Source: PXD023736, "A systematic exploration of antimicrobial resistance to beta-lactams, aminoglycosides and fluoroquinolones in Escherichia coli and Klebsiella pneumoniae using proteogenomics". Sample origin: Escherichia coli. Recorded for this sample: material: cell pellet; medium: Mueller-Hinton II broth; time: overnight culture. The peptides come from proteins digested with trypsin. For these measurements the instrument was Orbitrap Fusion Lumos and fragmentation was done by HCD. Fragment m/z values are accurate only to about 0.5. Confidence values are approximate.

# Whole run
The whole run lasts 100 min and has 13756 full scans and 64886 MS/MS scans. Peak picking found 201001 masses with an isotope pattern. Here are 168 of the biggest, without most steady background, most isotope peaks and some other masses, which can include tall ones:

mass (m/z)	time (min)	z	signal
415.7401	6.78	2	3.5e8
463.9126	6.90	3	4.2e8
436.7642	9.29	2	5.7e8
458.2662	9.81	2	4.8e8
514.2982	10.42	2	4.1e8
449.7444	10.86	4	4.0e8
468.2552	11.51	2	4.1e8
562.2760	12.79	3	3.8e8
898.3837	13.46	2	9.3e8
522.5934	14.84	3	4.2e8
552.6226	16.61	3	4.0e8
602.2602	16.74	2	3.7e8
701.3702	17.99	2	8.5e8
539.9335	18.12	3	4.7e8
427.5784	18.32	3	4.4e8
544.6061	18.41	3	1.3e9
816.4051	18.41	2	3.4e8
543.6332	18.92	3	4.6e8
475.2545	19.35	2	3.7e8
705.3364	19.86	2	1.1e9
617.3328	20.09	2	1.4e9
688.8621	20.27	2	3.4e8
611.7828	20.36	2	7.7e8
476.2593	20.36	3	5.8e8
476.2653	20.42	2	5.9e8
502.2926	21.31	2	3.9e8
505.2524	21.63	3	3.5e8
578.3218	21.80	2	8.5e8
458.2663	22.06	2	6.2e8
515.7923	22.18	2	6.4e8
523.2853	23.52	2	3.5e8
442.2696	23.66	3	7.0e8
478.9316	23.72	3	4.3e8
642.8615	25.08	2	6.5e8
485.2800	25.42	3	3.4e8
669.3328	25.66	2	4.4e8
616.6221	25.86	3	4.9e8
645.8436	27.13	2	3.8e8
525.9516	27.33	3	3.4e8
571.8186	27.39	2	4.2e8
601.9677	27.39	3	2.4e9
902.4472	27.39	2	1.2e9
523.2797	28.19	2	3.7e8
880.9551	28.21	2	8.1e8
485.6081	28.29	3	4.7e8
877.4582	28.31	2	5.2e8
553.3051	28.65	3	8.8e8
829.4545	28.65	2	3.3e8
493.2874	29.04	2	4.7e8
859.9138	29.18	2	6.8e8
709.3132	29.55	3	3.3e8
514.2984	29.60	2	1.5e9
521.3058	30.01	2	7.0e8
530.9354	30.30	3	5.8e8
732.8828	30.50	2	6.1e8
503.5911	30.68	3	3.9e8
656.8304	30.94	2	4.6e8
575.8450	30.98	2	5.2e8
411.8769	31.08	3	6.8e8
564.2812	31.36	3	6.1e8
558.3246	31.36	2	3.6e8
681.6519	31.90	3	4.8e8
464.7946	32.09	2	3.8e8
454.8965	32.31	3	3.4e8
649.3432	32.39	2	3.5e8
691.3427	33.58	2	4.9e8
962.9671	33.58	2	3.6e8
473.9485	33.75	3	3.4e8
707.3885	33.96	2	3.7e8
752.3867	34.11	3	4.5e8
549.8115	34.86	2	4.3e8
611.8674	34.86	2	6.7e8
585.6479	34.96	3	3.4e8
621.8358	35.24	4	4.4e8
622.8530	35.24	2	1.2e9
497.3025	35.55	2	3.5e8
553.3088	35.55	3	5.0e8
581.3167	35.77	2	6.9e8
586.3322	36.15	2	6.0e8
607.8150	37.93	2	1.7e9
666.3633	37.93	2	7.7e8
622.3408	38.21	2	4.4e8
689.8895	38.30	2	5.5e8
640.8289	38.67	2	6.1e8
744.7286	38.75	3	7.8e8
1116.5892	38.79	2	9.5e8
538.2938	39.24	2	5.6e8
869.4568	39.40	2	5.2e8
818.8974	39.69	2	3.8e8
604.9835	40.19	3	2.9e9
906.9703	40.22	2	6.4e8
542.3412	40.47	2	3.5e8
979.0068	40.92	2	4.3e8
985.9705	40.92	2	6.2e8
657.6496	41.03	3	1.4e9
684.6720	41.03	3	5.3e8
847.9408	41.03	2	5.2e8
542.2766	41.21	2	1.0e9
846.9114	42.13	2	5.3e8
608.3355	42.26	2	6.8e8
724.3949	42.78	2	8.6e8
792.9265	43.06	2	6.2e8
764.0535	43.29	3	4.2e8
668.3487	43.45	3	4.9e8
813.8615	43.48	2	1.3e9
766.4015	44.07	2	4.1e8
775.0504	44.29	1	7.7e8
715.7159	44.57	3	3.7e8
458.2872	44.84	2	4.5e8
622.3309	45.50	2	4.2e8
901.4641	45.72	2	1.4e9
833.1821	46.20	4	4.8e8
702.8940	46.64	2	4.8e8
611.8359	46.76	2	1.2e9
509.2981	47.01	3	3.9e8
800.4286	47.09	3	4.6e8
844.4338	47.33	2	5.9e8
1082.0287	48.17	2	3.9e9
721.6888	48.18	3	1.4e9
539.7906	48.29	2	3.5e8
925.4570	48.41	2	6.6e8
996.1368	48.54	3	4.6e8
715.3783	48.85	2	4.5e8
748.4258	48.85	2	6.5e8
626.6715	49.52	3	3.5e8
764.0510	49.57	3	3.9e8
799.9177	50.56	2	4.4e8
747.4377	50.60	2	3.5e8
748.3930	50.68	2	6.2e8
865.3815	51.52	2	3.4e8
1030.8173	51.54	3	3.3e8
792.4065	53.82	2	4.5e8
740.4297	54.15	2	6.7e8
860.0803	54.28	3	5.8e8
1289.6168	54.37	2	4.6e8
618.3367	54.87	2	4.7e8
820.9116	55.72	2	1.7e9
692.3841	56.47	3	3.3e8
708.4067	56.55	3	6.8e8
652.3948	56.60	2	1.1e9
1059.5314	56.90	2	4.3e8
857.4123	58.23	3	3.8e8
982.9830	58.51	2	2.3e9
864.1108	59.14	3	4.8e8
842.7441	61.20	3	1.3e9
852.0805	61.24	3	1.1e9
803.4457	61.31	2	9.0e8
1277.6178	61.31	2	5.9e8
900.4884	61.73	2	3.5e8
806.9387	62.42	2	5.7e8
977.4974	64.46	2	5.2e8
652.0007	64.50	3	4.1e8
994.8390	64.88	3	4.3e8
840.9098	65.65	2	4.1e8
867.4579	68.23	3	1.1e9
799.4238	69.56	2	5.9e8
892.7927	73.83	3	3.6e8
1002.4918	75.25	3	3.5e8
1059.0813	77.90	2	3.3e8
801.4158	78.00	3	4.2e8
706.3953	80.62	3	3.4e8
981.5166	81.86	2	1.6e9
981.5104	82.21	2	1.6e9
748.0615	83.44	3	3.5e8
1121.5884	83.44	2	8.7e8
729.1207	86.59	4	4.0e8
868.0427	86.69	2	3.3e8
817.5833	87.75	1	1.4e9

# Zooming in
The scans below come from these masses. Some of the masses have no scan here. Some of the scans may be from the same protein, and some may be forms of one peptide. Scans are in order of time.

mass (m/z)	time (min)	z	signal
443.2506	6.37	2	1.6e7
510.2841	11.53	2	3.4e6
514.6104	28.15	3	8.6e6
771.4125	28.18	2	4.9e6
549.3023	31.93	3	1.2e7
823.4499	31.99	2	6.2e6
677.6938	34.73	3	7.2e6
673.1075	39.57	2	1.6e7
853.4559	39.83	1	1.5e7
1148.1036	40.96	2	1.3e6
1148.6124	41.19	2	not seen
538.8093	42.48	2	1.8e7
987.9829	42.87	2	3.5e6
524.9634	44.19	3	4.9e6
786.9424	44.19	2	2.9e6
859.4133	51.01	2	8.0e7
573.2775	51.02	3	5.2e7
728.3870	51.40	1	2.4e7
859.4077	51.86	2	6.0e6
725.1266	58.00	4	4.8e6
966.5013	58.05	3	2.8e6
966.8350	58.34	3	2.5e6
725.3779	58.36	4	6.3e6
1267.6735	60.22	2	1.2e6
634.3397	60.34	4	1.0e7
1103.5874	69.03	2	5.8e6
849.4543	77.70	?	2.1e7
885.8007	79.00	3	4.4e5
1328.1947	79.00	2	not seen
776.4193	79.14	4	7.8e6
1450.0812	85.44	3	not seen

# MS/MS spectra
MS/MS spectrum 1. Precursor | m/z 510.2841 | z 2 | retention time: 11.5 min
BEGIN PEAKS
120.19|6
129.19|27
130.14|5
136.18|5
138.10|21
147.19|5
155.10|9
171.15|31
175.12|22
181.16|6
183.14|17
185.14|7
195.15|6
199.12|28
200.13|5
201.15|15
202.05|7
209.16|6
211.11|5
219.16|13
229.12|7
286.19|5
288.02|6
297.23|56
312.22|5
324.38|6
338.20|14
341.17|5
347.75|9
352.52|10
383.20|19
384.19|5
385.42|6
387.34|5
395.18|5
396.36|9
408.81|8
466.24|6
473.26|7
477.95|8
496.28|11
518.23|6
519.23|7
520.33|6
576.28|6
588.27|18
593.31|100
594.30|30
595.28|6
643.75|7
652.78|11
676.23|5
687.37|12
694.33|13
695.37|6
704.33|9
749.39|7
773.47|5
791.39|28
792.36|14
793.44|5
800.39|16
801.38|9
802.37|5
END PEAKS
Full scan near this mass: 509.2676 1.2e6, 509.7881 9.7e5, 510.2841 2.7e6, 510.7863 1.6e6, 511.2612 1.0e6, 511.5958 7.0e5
Top hit: LDPTPIAHR
Confidence in the match: confident
Interpreted peaks:
ion	m/z
y1	175.12
a2	201.15
b2-H2O	211.11
b2	229.12
y5++	297.23
y2	312.22
y6++	347.75
y3	383.20
y3 isotope	384.19
y7++	396.36
y4	496.28
y5-NH3	576.28
y5	593.31
y5 isotope	594.30
y6	694.33
y6 isotope	695.37
y7-H2O	773.47
y7	791.39
y7 isotope	792.36

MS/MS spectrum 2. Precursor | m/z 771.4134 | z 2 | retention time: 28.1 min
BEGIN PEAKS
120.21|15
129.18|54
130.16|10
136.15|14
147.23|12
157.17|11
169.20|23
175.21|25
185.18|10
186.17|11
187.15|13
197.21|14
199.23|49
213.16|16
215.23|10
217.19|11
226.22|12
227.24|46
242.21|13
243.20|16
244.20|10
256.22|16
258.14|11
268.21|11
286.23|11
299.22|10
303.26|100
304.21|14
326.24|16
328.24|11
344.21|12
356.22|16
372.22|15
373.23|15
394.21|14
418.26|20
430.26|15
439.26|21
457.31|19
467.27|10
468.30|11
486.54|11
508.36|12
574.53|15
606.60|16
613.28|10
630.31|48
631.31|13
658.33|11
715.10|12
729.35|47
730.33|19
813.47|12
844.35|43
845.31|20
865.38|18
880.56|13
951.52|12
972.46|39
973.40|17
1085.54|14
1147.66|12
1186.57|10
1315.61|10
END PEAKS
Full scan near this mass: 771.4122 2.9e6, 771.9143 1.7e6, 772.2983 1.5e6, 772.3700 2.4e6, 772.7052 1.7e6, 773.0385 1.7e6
Top hit: LLETLKDVPDDQR
Confidence in the match: confident
Interpreted peaks:
ion	m/z
y1-H2O	157.17
y1	175.21
a2	199.23
b2	227.24
y2	303.26
a3	328.24
b3	356.22
y3	418.26
b4-H2O	439.26
b4	457.31
y5-NH3	613.28
y5	630.31
y5 isotope	631.31
y11++	658.33
y12++	715.10
y6	729.35
y6 isotope	730.33
b7	813.47
y7	844.35
y7 isotope	845.31
y8	972.46
y8 isotope	973.40
y9	1085.54
y10	1186.57
y11	1315.61

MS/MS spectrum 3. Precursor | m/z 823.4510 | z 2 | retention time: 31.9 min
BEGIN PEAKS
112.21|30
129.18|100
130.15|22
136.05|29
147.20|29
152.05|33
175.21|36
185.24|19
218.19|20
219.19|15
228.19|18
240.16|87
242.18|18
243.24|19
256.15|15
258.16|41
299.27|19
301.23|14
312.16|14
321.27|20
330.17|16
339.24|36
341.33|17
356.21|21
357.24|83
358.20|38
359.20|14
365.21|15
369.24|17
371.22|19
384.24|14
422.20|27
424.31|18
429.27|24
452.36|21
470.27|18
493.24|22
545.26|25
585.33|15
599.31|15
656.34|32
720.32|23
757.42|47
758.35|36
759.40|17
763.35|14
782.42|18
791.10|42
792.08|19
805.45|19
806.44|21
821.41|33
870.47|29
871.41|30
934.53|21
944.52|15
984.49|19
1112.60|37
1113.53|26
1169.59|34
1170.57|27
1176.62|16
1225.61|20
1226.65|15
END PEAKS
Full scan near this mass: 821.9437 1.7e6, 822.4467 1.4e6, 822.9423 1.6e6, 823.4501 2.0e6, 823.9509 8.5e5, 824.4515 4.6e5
Top hit: EKVINQLTGGLAGM[Oxidation]AK
Confidence in the match: confident
Interpreted peaks:
ion	m/z
y1-H2O	129.18
y1	147.20
y2	218.19
b2-H2O	240.16
b2	258.16
b3-H2O	339.24
b3	357.24
y3	365.21
y4	422.20
b4-H2O	452.36
b4	470.27
y5	493.24
y8	720.32
y9	821.41
y10	934.53
y12	1176.62

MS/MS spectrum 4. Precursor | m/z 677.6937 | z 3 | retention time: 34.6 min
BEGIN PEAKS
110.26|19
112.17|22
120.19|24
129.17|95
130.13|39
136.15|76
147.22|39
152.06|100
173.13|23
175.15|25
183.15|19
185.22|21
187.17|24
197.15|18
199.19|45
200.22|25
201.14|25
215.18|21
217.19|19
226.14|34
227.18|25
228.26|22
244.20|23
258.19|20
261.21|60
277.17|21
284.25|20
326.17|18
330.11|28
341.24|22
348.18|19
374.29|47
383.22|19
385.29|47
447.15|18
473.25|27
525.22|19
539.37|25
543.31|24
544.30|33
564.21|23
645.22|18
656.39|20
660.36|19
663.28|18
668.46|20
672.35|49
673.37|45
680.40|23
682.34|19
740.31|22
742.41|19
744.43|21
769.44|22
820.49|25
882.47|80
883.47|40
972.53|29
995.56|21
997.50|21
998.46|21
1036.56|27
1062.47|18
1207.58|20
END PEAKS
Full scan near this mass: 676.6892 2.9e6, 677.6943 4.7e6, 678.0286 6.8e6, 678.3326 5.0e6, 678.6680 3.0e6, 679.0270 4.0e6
Top hit: LTEKAEPLISEM[Oxidation]EAVINK
Confidence in the match: confident
Interpreted peaks:
ion	m/z
y1-H2O	129.17
y1	147.22
a2	187.17
b2-H2O	197.15
b2	215.18
y2	261.21
b3-H2O	326.17
y3	374.29
b7++	385.29
y4	473.25
b5-H2O	525.22
b5	543.31
y5	544.30
y6-NH3	656.39
b6	672.35
y6	673.37
b13++	744.43
b7	769.44
y7	820.49
b8	882.47
b8 isotope	883.47
b9	995.56
y9	1036.56

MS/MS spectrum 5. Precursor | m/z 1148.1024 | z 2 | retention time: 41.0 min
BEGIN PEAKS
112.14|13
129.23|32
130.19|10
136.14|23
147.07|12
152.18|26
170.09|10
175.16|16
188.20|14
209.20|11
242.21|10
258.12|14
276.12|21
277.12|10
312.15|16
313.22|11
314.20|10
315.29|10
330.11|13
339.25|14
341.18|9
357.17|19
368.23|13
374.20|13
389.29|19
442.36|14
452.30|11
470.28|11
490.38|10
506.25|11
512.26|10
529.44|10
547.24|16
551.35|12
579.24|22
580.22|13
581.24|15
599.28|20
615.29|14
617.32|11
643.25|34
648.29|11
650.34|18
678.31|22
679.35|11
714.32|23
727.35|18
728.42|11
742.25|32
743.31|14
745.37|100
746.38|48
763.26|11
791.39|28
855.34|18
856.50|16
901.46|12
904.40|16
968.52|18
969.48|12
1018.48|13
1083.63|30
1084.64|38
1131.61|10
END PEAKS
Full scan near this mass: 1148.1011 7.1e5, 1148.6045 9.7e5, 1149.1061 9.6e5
Top hit: M[Oxidation]QTEHVILLNAQGVPTGTLEK
Confidence in the match: confident
Interpreted peaks:
ion	m/z
y1	147.07
y2-H2O or b2-H2O	258.12
y2 or b2	276.12
y3	389.29
y4	490.38
b4	506.25
y5	547.24
a5	615.29
b5	643.25
y6	648.29
a6	714.32
y7-H2O	727.35
b6	742.25
b6 isotope	743.31
y7	745.37
y7 isotope	746.38
b7	855.34
y9	901.46
b8	968.52
b8 isotope	969.48

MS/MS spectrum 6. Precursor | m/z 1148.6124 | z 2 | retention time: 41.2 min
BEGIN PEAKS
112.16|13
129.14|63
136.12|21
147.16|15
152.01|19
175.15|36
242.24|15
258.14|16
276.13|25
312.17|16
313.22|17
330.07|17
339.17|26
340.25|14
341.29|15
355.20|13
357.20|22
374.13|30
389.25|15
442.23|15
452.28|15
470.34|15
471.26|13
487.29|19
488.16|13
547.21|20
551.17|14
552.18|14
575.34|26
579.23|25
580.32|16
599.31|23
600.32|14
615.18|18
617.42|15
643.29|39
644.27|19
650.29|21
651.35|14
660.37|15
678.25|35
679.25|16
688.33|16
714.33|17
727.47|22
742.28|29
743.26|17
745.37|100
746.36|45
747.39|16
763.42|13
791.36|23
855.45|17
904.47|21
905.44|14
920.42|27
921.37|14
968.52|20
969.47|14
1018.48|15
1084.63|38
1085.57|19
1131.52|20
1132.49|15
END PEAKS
Top hit: M[Oxidation]QTEHVILLNAQGVPTGTLEK with an M+1 precursor
Confidence in the match: probable
Interpreted peaks:
ion	m/z
y1-H2O	129.14
y1	147.16
b2-H2O or y2-H2O	258.14
y2 or b2	276.13
y3	389.25
y5	547.21
a5	615.18
b5	643.29
b5 isotope	644.27
a6	714.33
y7-H2O	727.47
b6	742.28
b6 isotope	743.26
y7	745.37
y7 isotope	746.36
b7	855.45
b8	968.52
b8 isotope	969.47

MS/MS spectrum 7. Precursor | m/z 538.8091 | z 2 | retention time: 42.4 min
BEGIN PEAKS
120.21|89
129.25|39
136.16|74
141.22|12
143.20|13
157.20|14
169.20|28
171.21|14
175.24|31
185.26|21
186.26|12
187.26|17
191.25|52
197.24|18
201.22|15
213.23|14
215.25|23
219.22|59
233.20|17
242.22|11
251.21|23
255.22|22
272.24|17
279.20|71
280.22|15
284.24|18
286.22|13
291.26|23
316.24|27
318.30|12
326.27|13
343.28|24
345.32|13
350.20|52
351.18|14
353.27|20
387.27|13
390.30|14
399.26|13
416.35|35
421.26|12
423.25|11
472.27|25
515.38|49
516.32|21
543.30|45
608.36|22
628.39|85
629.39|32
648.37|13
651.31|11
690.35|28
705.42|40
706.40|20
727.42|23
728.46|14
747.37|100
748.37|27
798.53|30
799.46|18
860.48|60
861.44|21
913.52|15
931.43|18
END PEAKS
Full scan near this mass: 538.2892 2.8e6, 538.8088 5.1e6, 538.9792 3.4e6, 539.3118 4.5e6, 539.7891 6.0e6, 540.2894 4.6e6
Top hit: YDAVLVAIGR
Confidence in the match: confident
Interpreted peaks:
ion	m/z
y1-H2O	157.20
y1	175.24
a2	251.21
b2	279.20
y3	345.32
b3	350.20
b3 isotope	351.18
y4-NH3	399.26
y4	416.35
a4	421.26
y5	515.38
y5 isotope	516.32
y6	628.39
y6 isotope	629.39
y7	727.42
y8	798.53
y8 isotope	799.46
y9	913.52

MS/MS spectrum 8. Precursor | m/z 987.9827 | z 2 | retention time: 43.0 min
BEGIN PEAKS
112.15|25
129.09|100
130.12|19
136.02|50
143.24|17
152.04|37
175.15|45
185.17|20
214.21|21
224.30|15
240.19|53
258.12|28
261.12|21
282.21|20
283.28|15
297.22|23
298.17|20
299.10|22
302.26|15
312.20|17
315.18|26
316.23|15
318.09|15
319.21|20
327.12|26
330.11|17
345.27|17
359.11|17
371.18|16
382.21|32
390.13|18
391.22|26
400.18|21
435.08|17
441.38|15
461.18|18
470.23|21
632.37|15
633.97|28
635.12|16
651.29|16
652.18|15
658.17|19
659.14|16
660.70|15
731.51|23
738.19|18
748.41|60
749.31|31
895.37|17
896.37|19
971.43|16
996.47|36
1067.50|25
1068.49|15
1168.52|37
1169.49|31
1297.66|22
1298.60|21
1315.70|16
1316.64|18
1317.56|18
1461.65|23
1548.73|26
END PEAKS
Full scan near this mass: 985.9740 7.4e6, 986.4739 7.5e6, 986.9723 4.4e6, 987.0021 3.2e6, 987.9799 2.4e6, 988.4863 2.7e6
Top hit: EKGISYETATFPW[Trp->Kynurenin]AASGR
Confidence in the match: probable
Interpreted peaks:
ion	m/z
imm Y	136.02
y1	175.15
y2-H2O	214.21
b2-H2O	240.19
b2	258.12
b3-H2O	297.22
b3	315.18
y3	319.21
y4	390.13
a4	400.18
y5	461.18
y6	651.29
y7	748.41
y7 isotope	749.31
y8	895.37
y9	996.47
y10	1067.50
y10 isotope	1068.49
y11	1168.52
y11 isotope	1169.49
y12	1297.66
y12 isotope	1298.60

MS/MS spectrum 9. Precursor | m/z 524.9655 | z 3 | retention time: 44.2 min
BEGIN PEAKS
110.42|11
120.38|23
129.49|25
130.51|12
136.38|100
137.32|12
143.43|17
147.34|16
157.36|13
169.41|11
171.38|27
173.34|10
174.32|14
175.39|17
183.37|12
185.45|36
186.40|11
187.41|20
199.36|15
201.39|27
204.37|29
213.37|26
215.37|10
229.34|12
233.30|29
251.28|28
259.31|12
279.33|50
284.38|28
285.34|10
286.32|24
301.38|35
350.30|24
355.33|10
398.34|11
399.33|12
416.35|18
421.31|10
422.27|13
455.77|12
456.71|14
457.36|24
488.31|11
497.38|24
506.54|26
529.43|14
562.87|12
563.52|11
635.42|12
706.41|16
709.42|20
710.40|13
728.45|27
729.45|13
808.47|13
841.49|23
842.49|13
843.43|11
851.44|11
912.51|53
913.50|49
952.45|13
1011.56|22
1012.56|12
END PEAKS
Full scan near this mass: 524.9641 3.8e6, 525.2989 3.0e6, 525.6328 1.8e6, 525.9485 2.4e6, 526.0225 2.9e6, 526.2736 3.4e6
Compared with scan 7, this peptide measures about 496.27 Da heavier. Recurring here: scan 7's b2 and b3. Shifted by that mass: scan 7's y3 to 841.49 (y8 here), y4 to 912.51 (y9 here), y5 to 1011.56 (y10 here).
Top hit: YDAVLVAIGRVPN[Deamidated]GK
Confidence in the match: probable
Interpreted peaks:
ion	m/z
imm Y	136.38
y1	147.34
y2	204.37
b2	279.33
y3-H2O	301.38
b3	350.30
y4-H2O	398.34
y4	416.35
y8++ or a4	421.31
y9++	456.71
y10++	506.54
y11++	562.87
y7	728.45
y7 isotope	729.45
y8	841.49
y8 isotope	842.49
y9	912.51
y10	1011.56
y10 isotope	1012.56

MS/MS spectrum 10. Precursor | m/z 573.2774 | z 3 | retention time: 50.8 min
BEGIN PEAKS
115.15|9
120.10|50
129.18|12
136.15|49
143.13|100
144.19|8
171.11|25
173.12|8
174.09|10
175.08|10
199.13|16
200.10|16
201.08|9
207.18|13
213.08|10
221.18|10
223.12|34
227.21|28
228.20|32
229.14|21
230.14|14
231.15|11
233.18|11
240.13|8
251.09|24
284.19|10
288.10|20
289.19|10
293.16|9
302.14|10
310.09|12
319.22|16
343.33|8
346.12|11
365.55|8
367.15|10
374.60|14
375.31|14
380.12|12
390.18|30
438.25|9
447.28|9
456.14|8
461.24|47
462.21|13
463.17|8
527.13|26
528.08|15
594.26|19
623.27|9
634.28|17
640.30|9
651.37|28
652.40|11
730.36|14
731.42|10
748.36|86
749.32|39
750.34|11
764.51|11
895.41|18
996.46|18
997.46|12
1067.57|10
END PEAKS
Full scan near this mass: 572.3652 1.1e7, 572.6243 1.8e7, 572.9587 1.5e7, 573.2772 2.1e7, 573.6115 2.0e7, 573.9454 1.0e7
Relative to scan 8, the neutral mass is about 257.14 Da lighter. The peaks in common include scan 8's y1, y3, y4, y5, y6, y7, y8 and y9.
Top hit: GISYETATFPW[Trp->Kynurenin]AASGR
Confidence in the match: probable
Interpreted peaks:
ion	m/z
imm F	120.10
imm Y	136.15
a2	143.13
b2	171.11
y1	175.08
b3-H2O	240.13
y3-NH3	302.14
y3	319.22
y4	390.18
y5	461.24
y5 isotope	462.21
a6	623.27
y6-NH3 or b6-NH3	634.28
y6	651.37
y6 isotope	652.40
y7-H2O	730.36
y7	748.36
y7 isotope	749.32
y8	895.41
y9	996.46
y9 isotope	997.46
y10 or b10	1067.57

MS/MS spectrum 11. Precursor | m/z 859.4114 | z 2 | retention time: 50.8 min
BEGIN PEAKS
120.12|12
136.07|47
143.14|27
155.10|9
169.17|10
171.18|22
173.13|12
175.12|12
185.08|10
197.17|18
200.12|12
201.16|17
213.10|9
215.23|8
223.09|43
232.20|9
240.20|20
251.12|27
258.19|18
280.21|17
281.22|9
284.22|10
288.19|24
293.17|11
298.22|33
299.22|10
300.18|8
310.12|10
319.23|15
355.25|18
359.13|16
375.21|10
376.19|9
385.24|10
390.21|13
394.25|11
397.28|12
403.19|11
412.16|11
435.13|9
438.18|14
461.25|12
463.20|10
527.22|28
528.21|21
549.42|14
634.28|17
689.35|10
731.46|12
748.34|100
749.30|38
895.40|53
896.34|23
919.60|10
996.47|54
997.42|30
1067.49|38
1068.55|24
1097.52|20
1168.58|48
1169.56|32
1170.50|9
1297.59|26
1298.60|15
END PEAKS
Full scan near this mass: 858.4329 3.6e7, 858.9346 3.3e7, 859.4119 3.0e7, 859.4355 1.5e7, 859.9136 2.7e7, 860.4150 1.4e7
Same neutral mass as scan 10, in a different charge state and at about the same time. Shared peaks include scan 10's b2, y1, y3, y4, y5, y7, y8 and y9.
Top hit: GISYETATFPW[Trp->Kynurenin]AASGR
Confidence in the match: probable
Interpreted peaks:
ion	m/z
imm F	120.12
imm Y	136.07
a2	143.14
b2	171.18
y1	175.12
y2	232.20
b3-H2O	240.20
b3	258.19
y3	319.23
y4	390.21
b4-H2O	403.19
y5	461.25
y6-NH3 or b6-NH3	634.28
y7	748.34
y7 isotope	749.30
y8	895.40
y8 isotope	896.34
y9	996.47
y9 isotope	997.42
y10	1067.49
y10 isotope	1068.55
y11	1168.58
y11 isotope	1169.56
y12	1297.59
y12 isotope	1298.60

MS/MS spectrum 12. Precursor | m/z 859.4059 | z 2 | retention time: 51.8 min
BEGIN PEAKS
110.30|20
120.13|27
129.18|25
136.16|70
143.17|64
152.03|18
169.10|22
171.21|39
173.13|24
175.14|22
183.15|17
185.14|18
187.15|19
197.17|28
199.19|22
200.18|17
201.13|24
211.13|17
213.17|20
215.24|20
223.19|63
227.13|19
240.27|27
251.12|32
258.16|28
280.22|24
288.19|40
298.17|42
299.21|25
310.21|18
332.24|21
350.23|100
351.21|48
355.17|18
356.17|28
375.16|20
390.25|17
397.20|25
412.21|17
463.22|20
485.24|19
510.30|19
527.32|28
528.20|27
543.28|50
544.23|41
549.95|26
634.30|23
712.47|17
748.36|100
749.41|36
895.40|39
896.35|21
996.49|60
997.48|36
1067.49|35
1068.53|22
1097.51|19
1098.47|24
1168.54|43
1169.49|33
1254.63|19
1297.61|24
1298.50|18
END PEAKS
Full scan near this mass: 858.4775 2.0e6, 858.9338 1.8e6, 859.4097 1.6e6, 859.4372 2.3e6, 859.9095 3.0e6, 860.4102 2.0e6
Same precursor as scan 11. Shared peaks include that scan's y1, y4, y7, y8, y9, y10, y11 and y12.
Top hit: GISYETATFPW[Trp->Kynurenin]AASGR
Confidence in the match: probable
Interpreted peaks:
ion	m/z
imm F	120.13
imm Y	136.16
a2	143.17
b2	171.21
y1	175.14
b3-H2O	240.27
b3	258.16
y4	390.25
y6-NH3 or b6-NH3	634.30
y7	748.36
y7 isotope	749.41
y8	895.40
y8 isotope	896.35
y9	996.49
y9 isotope	997.48
y10	1067.49
y10 isotope	1068.53
y11	1168.54
y11 isotope	1169.49
y12	1297.61
y12 isotope	1298.50

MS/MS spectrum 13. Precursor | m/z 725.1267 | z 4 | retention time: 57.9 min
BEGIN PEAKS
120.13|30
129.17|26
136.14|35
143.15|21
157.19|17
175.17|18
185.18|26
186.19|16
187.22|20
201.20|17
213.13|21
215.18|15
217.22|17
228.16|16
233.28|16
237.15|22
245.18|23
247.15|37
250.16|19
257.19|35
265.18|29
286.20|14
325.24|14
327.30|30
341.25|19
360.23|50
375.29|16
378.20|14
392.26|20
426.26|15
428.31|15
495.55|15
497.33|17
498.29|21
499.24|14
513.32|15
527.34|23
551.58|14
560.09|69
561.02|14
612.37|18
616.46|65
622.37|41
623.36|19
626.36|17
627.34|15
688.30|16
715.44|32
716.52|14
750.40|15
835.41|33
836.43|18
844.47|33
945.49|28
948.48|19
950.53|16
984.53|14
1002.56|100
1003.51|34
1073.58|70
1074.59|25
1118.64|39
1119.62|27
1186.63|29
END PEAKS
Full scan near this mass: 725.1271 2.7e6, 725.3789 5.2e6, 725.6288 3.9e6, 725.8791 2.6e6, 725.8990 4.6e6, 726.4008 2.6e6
Top hit: AANYPFIADDM[Oxidation]DNLVLPASLKPLQHK
Confidence in the match: probable
Interpreted peaks:
ion	m/z
imm F	120.13
y1-H2O or b3++	129.17
imm Y	136.14
b2	143.15
b3	257.19
y10++	560.09
y11++	616.46
y5	622.37
y5 isotope	623.36
y6	750.40
b9-H2O	945.49
y8	950.53
y10	1118.64
y10 isotope	1119.62

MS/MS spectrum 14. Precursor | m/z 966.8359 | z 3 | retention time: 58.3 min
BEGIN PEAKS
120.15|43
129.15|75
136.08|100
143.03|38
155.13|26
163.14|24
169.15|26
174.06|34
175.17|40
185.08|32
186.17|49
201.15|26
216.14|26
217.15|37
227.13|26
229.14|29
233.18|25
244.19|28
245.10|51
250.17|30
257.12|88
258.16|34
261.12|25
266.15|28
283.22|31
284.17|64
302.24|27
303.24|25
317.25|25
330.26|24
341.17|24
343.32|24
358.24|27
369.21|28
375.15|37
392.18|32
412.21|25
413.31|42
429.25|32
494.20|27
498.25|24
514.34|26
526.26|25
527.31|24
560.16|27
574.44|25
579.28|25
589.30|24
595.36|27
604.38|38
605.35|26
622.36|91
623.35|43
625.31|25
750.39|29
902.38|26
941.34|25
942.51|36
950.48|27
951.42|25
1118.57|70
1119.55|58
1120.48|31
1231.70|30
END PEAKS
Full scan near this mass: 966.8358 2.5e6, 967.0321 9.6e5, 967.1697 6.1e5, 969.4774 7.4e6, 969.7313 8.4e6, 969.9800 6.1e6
Top hit: AANYPFIADDM[Oxidation]DNLVLPASLKPLQHK with an M+1 precursor
Confidence in the match: probable
Interpreted peaks:
ion	m/z
imm F	120.15
y1-H2O or b3++	129.15
imm Y	136.08
b2	143.03
a3	229.14
b3	257.12
y2-H2O	266.15
y2	284.17
y3	412.21
y5-H2O	604.38
y5	622.36
y5 isotope	623.35
y6	750.39
y8	950.48
y10	1118.57
y10 isotope	1119.55
y11	1231.70

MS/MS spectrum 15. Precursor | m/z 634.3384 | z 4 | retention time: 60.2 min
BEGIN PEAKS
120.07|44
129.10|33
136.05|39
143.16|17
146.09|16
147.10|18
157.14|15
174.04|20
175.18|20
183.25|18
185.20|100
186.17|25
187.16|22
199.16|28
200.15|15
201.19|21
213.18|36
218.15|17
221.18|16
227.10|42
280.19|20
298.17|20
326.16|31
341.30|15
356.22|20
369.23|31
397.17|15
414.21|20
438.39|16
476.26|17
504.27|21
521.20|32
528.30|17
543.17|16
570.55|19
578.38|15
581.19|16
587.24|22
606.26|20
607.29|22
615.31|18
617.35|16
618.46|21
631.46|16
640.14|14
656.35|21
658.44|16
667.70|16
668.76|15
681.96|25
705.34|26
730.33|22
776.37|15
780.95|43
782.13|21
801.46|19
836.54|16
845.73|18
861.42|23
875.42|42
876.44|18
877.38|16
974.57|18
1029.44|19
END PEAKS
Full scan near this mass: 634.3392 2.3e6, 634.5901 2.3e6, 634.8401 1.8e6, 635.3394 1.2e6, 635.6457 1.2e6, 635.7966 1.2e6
Top hit: VIPSIAYTEPEVAW[Trp->Kynurenin]VGLTEKEAK
Confidence in the match: probable
Interpreted peaks:
ion	m/z
y1-H2O	129.10
imm Y	136.05
y1	147.10
a2	185.20
b2	213.18
y2	218.15
b4	397.17
y8++	438.39
y14+++	521.20
b6	581.19
y5-NH3	587.24
y11++	618.46
y12++	667.70
y6	705.34
y14++ or b14++	780.95
y8	875.42
y8 isotope	876.44
y9 or b9	974.57

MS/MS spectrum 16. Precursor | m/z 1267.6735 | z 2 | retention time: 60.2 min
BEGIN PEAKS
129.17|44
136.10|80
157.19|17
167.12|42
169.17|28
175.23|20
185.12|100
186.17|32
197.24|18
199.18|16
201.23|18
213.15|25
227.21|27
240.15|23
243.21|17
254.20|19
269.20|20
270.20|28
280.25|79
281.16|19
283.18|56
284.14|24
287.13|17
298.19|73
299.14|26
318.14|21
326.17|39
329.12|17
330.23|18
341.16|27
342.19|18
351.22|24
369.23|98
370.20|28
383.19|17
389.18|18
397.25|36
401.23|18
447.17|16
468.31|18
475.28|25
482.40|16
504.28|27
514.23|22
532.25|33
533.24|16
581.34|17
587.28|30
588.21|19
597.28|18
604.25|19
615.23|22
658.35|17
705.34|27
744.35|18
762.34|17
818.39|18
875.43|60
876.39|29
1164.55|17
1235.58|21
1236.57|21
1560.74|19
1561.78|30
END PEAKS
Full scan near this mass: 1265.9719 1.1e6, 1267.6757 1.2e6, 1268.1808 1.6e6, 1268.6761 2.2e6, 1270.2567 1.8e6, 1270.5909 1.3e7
Same neutral mass as scan 15, at another charge and at about the same time. Recurring here: that scan's b2, b4, b6, y6 and y8.
Top hit: VIPSIAYTEPEVAW[Trp->Kynurenin]VGLTEKEAK
Confidence in the match: probable
Interpreted peaks:
ion	m/z
y1-H2O	129.17
imm Y	136.10
a2	185.12
b2	213.15
y3-H2O	329.12
y3-NH3	330.23
a4	369.23
b4	397.25
y4	475.28
a5	482.40
b6	581.34
y5-NH3	587.28
y5	604.25
y6	705.34
b7	744.35
y7	818.39
y8	875.43
y8 isotope	876.39
y10	1164.55
y11	1235.58
y14 or b14	1560.74

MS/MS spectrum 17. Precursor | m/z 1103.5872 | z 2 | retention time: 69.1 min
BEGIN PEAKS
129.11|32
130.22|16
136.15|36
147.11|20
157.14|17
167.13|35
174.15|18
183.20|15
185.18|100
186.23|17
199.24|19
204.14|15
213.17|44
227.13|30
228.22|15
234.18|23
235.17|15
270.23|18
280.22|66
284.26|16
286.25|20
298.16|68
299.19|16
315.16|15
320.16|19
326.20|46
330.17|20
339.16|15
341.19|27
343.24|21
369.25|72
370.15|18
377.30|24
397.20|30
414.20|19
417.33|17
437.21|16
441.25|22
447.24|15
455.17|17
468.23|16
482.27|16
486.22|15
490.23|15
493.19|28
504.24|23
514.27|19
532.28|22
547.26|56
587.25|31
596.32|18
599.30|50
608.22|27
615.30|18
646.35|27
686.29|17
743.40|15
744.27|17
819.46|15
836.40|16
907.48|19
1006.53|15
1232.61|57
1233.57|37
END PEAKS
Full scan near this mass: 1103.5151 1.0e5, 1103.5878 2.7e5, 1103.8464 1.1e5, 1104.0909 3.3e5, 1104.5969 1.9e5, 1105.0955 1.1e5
Against scan 15, this peptide measures about 328.16 Da lighter. The peaks in common include scan 15's b2, b4 and y1. Moved by the same mass: that scan's y6 to 377.30 (y3 here), y8 to 547.26 (y5 here).
Top hit: VIPSIAYTEPEVAW[Trp->Kynurenin]VGLTEK
Confidence in the match: probable
Interpreted peaks:
ion	m/z
y1-H2O	129.11
imm Y	136.15
y1	147.11
a2	185.18
b2	213.17
a4	369.25
y3	377.30
b4	397.20
a5	482.27
y4	490.23
y5	547.26
y6	646.35
b7	744.27
y7-NH3	819.46
y7	836.40
y8	907.48
y9	1006.53
y11	1232.61
y11 isotope	1233.57

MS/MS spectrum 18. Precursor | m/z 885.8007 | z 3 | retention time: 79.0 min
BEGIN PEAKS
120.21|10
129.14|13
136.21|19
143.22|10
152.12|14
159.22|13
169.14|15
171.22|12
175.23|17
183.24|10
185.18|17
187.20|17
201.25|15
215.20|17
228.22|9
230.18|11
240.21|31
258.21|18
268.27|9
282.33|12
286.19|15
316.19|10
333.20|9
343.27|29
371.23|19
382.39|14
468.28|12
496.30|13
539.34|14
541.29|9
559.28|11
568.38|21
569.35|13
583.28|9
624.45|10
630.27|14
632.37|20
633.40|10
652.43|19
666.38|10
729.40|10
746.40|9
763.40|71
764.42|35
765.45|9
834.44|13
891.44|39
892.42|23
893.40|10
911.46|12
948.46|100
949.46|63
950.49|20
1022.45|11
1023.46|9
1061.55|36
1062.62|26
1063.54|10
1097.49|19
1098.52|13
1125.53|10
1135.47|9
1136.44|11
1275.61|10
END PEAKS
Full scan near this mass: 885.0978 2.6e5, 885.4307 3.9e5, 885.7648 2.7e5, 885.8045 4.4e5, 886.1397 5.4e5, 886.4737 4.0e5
Top hit: VTGLPAIADDSGLAVDVLGGAPGIYSAR
Confidence in the match: confident
Interpreted peaks:
ion	m/z
imm Y	136.21
y1	175.23
b2	201.25
a3	230.18
b3-H2O	240.21
b3	258.21
y3-NH3	316.19
y3	333.20
a4	343.27
b4	371.23
y7++	382.39
b5	468.28
y4	496.30
b6	539.34
a7	624.45
b14-H2O++	632.37
b7	652.43
y6	666.38
y7-NH3	746.40
y7	763.40
y7 isotope	764.42
y8	834.44
y9	891.44
y9 isotope	892.42
b20++	911.46
y10	948.46
y10 isotope	949.46
b11-H2O	1022.45
b11-H2O isotope	1023.46
y11	1061.55
y11 isotope	1062.62
b12	1097.49
b12 isotope	1098.52
y13	1275.61

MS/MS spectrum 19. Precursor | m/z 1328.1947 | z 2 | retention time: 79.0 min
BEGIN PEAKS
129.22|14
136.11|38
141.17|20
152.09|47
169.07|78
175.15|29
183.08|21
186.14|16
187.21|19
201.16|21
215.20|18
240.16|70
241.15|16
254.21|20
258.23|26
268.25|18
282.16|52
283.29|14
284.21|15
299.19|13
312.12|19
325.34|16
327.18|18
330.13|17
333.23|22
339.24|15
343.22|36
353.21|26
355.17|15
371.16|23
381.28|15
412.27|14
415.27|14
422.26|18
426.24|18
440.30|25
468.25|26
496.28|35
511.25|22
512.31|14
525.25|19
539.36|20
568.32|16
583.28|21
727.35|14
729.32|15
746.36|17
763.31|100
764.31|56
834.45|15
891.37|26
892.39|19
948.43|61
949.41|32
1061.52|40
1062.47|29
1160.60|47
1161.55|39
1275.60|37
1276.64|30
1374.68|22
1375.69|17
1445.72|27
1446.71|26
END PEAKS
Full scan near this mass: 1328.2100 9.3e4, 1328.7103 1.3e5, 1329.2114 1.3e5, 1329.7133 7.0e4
Same neutral mass as scan 18, at another charge and at about the same time. Recurring here: that scan's y3, y4, y7, y8, y9, y10, y11 and y13.
Top hit: VTGLPAIADDSGLAVDVLGGAPGIYSAR
Confidence in the match: probable
Interpreted peaks:
ion	m/z
imm Y	136.11
y1	175.15
b2-H2O	183.08
b2	201.16
b3-H2O	240.16
b3	258.23
y3	333.23
a4	343.22
b4-H2O	353.21
b4	371.16
a5	440.30
b5	468.25
y4	496.28
a6	511.25
b6	539.36
y7-NH3	746.36
y7	763.31
y7 isotope	764.31
y8	834.45
y9	891.37
y9 isotope	892.39
y10	948.43
y10 isotope	949.41
y11	1061.52
y11 isotope	1062.47
y12	1160.60
y12 isotope	1161.55
y13	1275.60
y13 isotope	1276.64
y14	1374.68
y14 isotope	1375.69
y15	1445.72
y15 isotope	1446.71

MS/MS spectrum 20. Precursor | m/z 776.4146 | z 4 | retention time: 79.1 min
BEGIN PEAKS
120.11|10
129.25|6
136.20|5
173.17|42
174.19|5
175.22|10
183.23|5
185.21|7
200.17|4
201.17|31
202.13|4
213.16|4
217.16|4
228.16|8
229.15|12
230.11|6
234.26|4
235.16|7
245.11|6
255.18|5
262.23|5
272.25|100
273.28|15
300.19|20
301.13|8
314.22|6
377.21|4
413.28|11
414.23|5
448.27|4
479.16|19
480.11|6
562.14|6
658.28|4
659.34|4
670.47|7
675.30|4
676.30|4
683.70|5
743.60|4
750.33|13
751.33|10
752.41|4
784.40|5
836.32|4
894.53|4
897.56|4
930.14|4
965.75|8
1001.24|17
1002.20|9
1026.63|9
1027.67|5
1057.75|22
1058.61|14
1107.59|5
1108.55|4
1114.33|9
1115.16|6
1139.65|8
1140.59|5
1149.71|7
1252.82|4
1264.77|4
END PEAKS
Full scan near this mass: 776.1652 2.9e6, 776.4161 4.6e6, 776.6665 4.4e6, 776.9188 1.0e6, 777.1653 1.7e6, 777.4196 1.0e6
Top hit: TVINFDN[Deamidated]AIIAAGSRPIQLPFIPHEDPR
Confidence in the match: possible
Could also be: TVIN[Deamidated]FDNAIIAAGSRPIQLPFIPHEDPR - unlikely; TVINFDNAIIAAGSRPIQLPFIPHEDPR with an M+1 precursor - unlikely; TVINFDNAIIAAGSRPIQ[Deamidated]LPFIPHEDPR - unlikely
Interpreted peaks, assuming the first:
ion	m/z
imm F	120.11
a2	173.17
y1	175.22
b2-H2O	183.23
b2	201.17
y2-NH3	255.18
y2	272.25
b3	314.22
y6	750.33
y16++	930.14
y17++	965.75
y18++	1001.24
y19++	1057.75
y9	1107.59
y9 isotope	1108.55
y20++	1114.33
y21++	1149.71
y23++	1264.77

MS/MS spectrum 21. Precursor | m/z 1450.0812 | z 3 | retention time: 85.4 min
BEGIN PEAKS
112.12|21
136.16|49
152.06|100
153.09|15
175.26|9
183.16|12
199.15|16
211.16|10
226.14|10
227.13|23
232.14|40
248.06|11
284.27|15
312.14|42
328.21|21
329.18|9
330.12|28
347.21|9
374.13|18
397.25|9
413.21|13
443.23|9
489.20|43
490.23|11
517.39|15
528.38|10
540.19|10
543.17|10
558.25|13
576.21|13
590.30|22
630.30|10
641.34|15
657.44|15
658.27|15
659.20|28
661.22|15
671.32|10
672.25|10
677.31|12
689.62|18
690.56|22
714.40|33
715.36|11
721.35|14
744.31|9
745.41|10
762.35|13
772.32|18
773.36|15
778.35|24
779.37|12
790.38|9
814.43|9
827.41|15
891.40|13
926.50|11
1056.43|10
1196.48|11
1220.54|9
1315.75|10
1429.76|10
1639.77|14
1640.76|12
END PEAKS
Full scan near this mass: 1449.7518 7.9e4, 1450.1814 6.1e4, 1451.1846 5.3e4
Top hit: none found

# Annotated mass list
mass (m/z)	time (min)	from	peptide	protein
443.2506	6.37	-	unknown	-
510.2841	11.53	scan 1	LDPTPIAHR	ppsR
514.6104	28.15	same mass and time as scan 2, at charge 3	LLETLKDVPDDQR	rdgB
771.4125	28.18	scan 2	LLETLKDVPDDQR	rdgB
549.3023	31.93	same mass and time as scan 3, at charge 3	EKVINQLTGGLAGM[Oxidation]AK	lpdA
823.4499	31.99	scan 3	EKVINQLTGGLAGM[Oxidation]AK	lpdA
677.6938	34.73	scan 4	LTEKAEPLISEM[Oxidation]EAVINK	slyA
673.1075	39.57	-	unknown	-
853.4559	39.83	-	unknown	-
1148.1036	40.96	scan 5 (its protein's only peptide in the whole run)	M[Oxidation]QTEHVILLNAQGVPTGTLEK	idi (rests on one peptide)
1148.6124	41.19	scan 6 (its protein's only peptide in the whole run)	M[Oxidation]QTEHVILLNAQGVPTGTLEK with an M+1 precursor	idi (rests on one peptide)
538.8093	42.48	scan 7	YDAVLVAIGR	lpdA
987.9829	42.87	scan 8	EKGISYETATFPW[Trp->Kynurenin]AASGR	lpdA
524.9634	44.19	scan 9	YDAVLVAIGRVPN[Deamidated]GK	lpdA
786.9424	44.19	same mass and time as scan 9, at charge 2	YDAVLVAIGRVPN[Deamidated]GK	lpdA
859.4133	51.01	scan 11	GISYETATFPW[Trp->Kynurenin]AASGR	lpdA
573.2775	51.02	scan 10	GISYETATFPW[Trp->Kynurenin]AASGR	lpdA
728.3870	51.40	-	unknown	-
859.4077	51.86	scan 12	GISYETATFPW[Trp->Kynurenin]AASGR	lpdA
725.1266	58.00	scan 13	AANYPFIADDM[Oxidation]DNLVLPASLKPLQHK	ppsR
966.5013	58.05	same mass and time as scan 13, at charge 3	AANYPFIADDM[Oxidation]DNLVLPASLKPLQHK	ppsR
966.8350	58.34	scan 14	AANYPFIADDM[Oxidation]DNLVLPASLKPLQHK with an M+1 precursor	ppsR
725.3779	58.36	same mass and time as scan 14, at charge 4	AANYPFIADDM[Oxidation]DNLVLPASLKPLQHK with an M+1 precursor	ppsR
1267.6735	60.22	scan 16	VIPSIAYTEPEVAW[Trp->Kynurenin]VGLTEKEAK	lpdA
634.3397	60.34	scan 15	VIPSIAYTEPEVAW[Trp->Kynurenin]VGLTEKEAK	lpdA
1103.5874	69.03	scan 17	VIPSIAYTEPEVAW[Trp->Kynurenin]VGLTEK	lpdA
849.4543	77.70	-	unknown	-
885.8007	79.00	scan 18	VTGLPAIADDSGLAVDVLGGAPGIYSAR	rdgB
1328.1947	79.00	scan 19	VTGLPAIADDSGLAVDVLGGAPGIYSAR	rdgB
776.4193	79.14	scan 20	TVINFDN[Deamidated]AIIAAGSRPIQLPFIPHEDPR (modification uncertain)	lpdA
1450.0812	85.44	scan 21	unknown	-

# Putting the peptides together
- Scans 1, 13 and 14: 2 peptides of Phosphoenolpyruvate synthase regulatory protein (ppsR, P0A8A6). These scans cover residues 106-114 and 178-203 of its 277 residues.
- Scans 2, 18 and 19: 2 peptides of dITP/XTP pyrophosphatase (rdgB, Q8XCU5). These scans cover residues 60-87 and 102-114 of its 197 residues.
- Scans 3, 7, 8, 9, 10, 11, 12, 15, 16, 17 and 20: 8 peptides of Dihydrolipoyl dehydrogenase (lpdA, P0A9P2). These scans cover residues 91-106, 134-161, 264-278 and 346-386 of its 474 residues.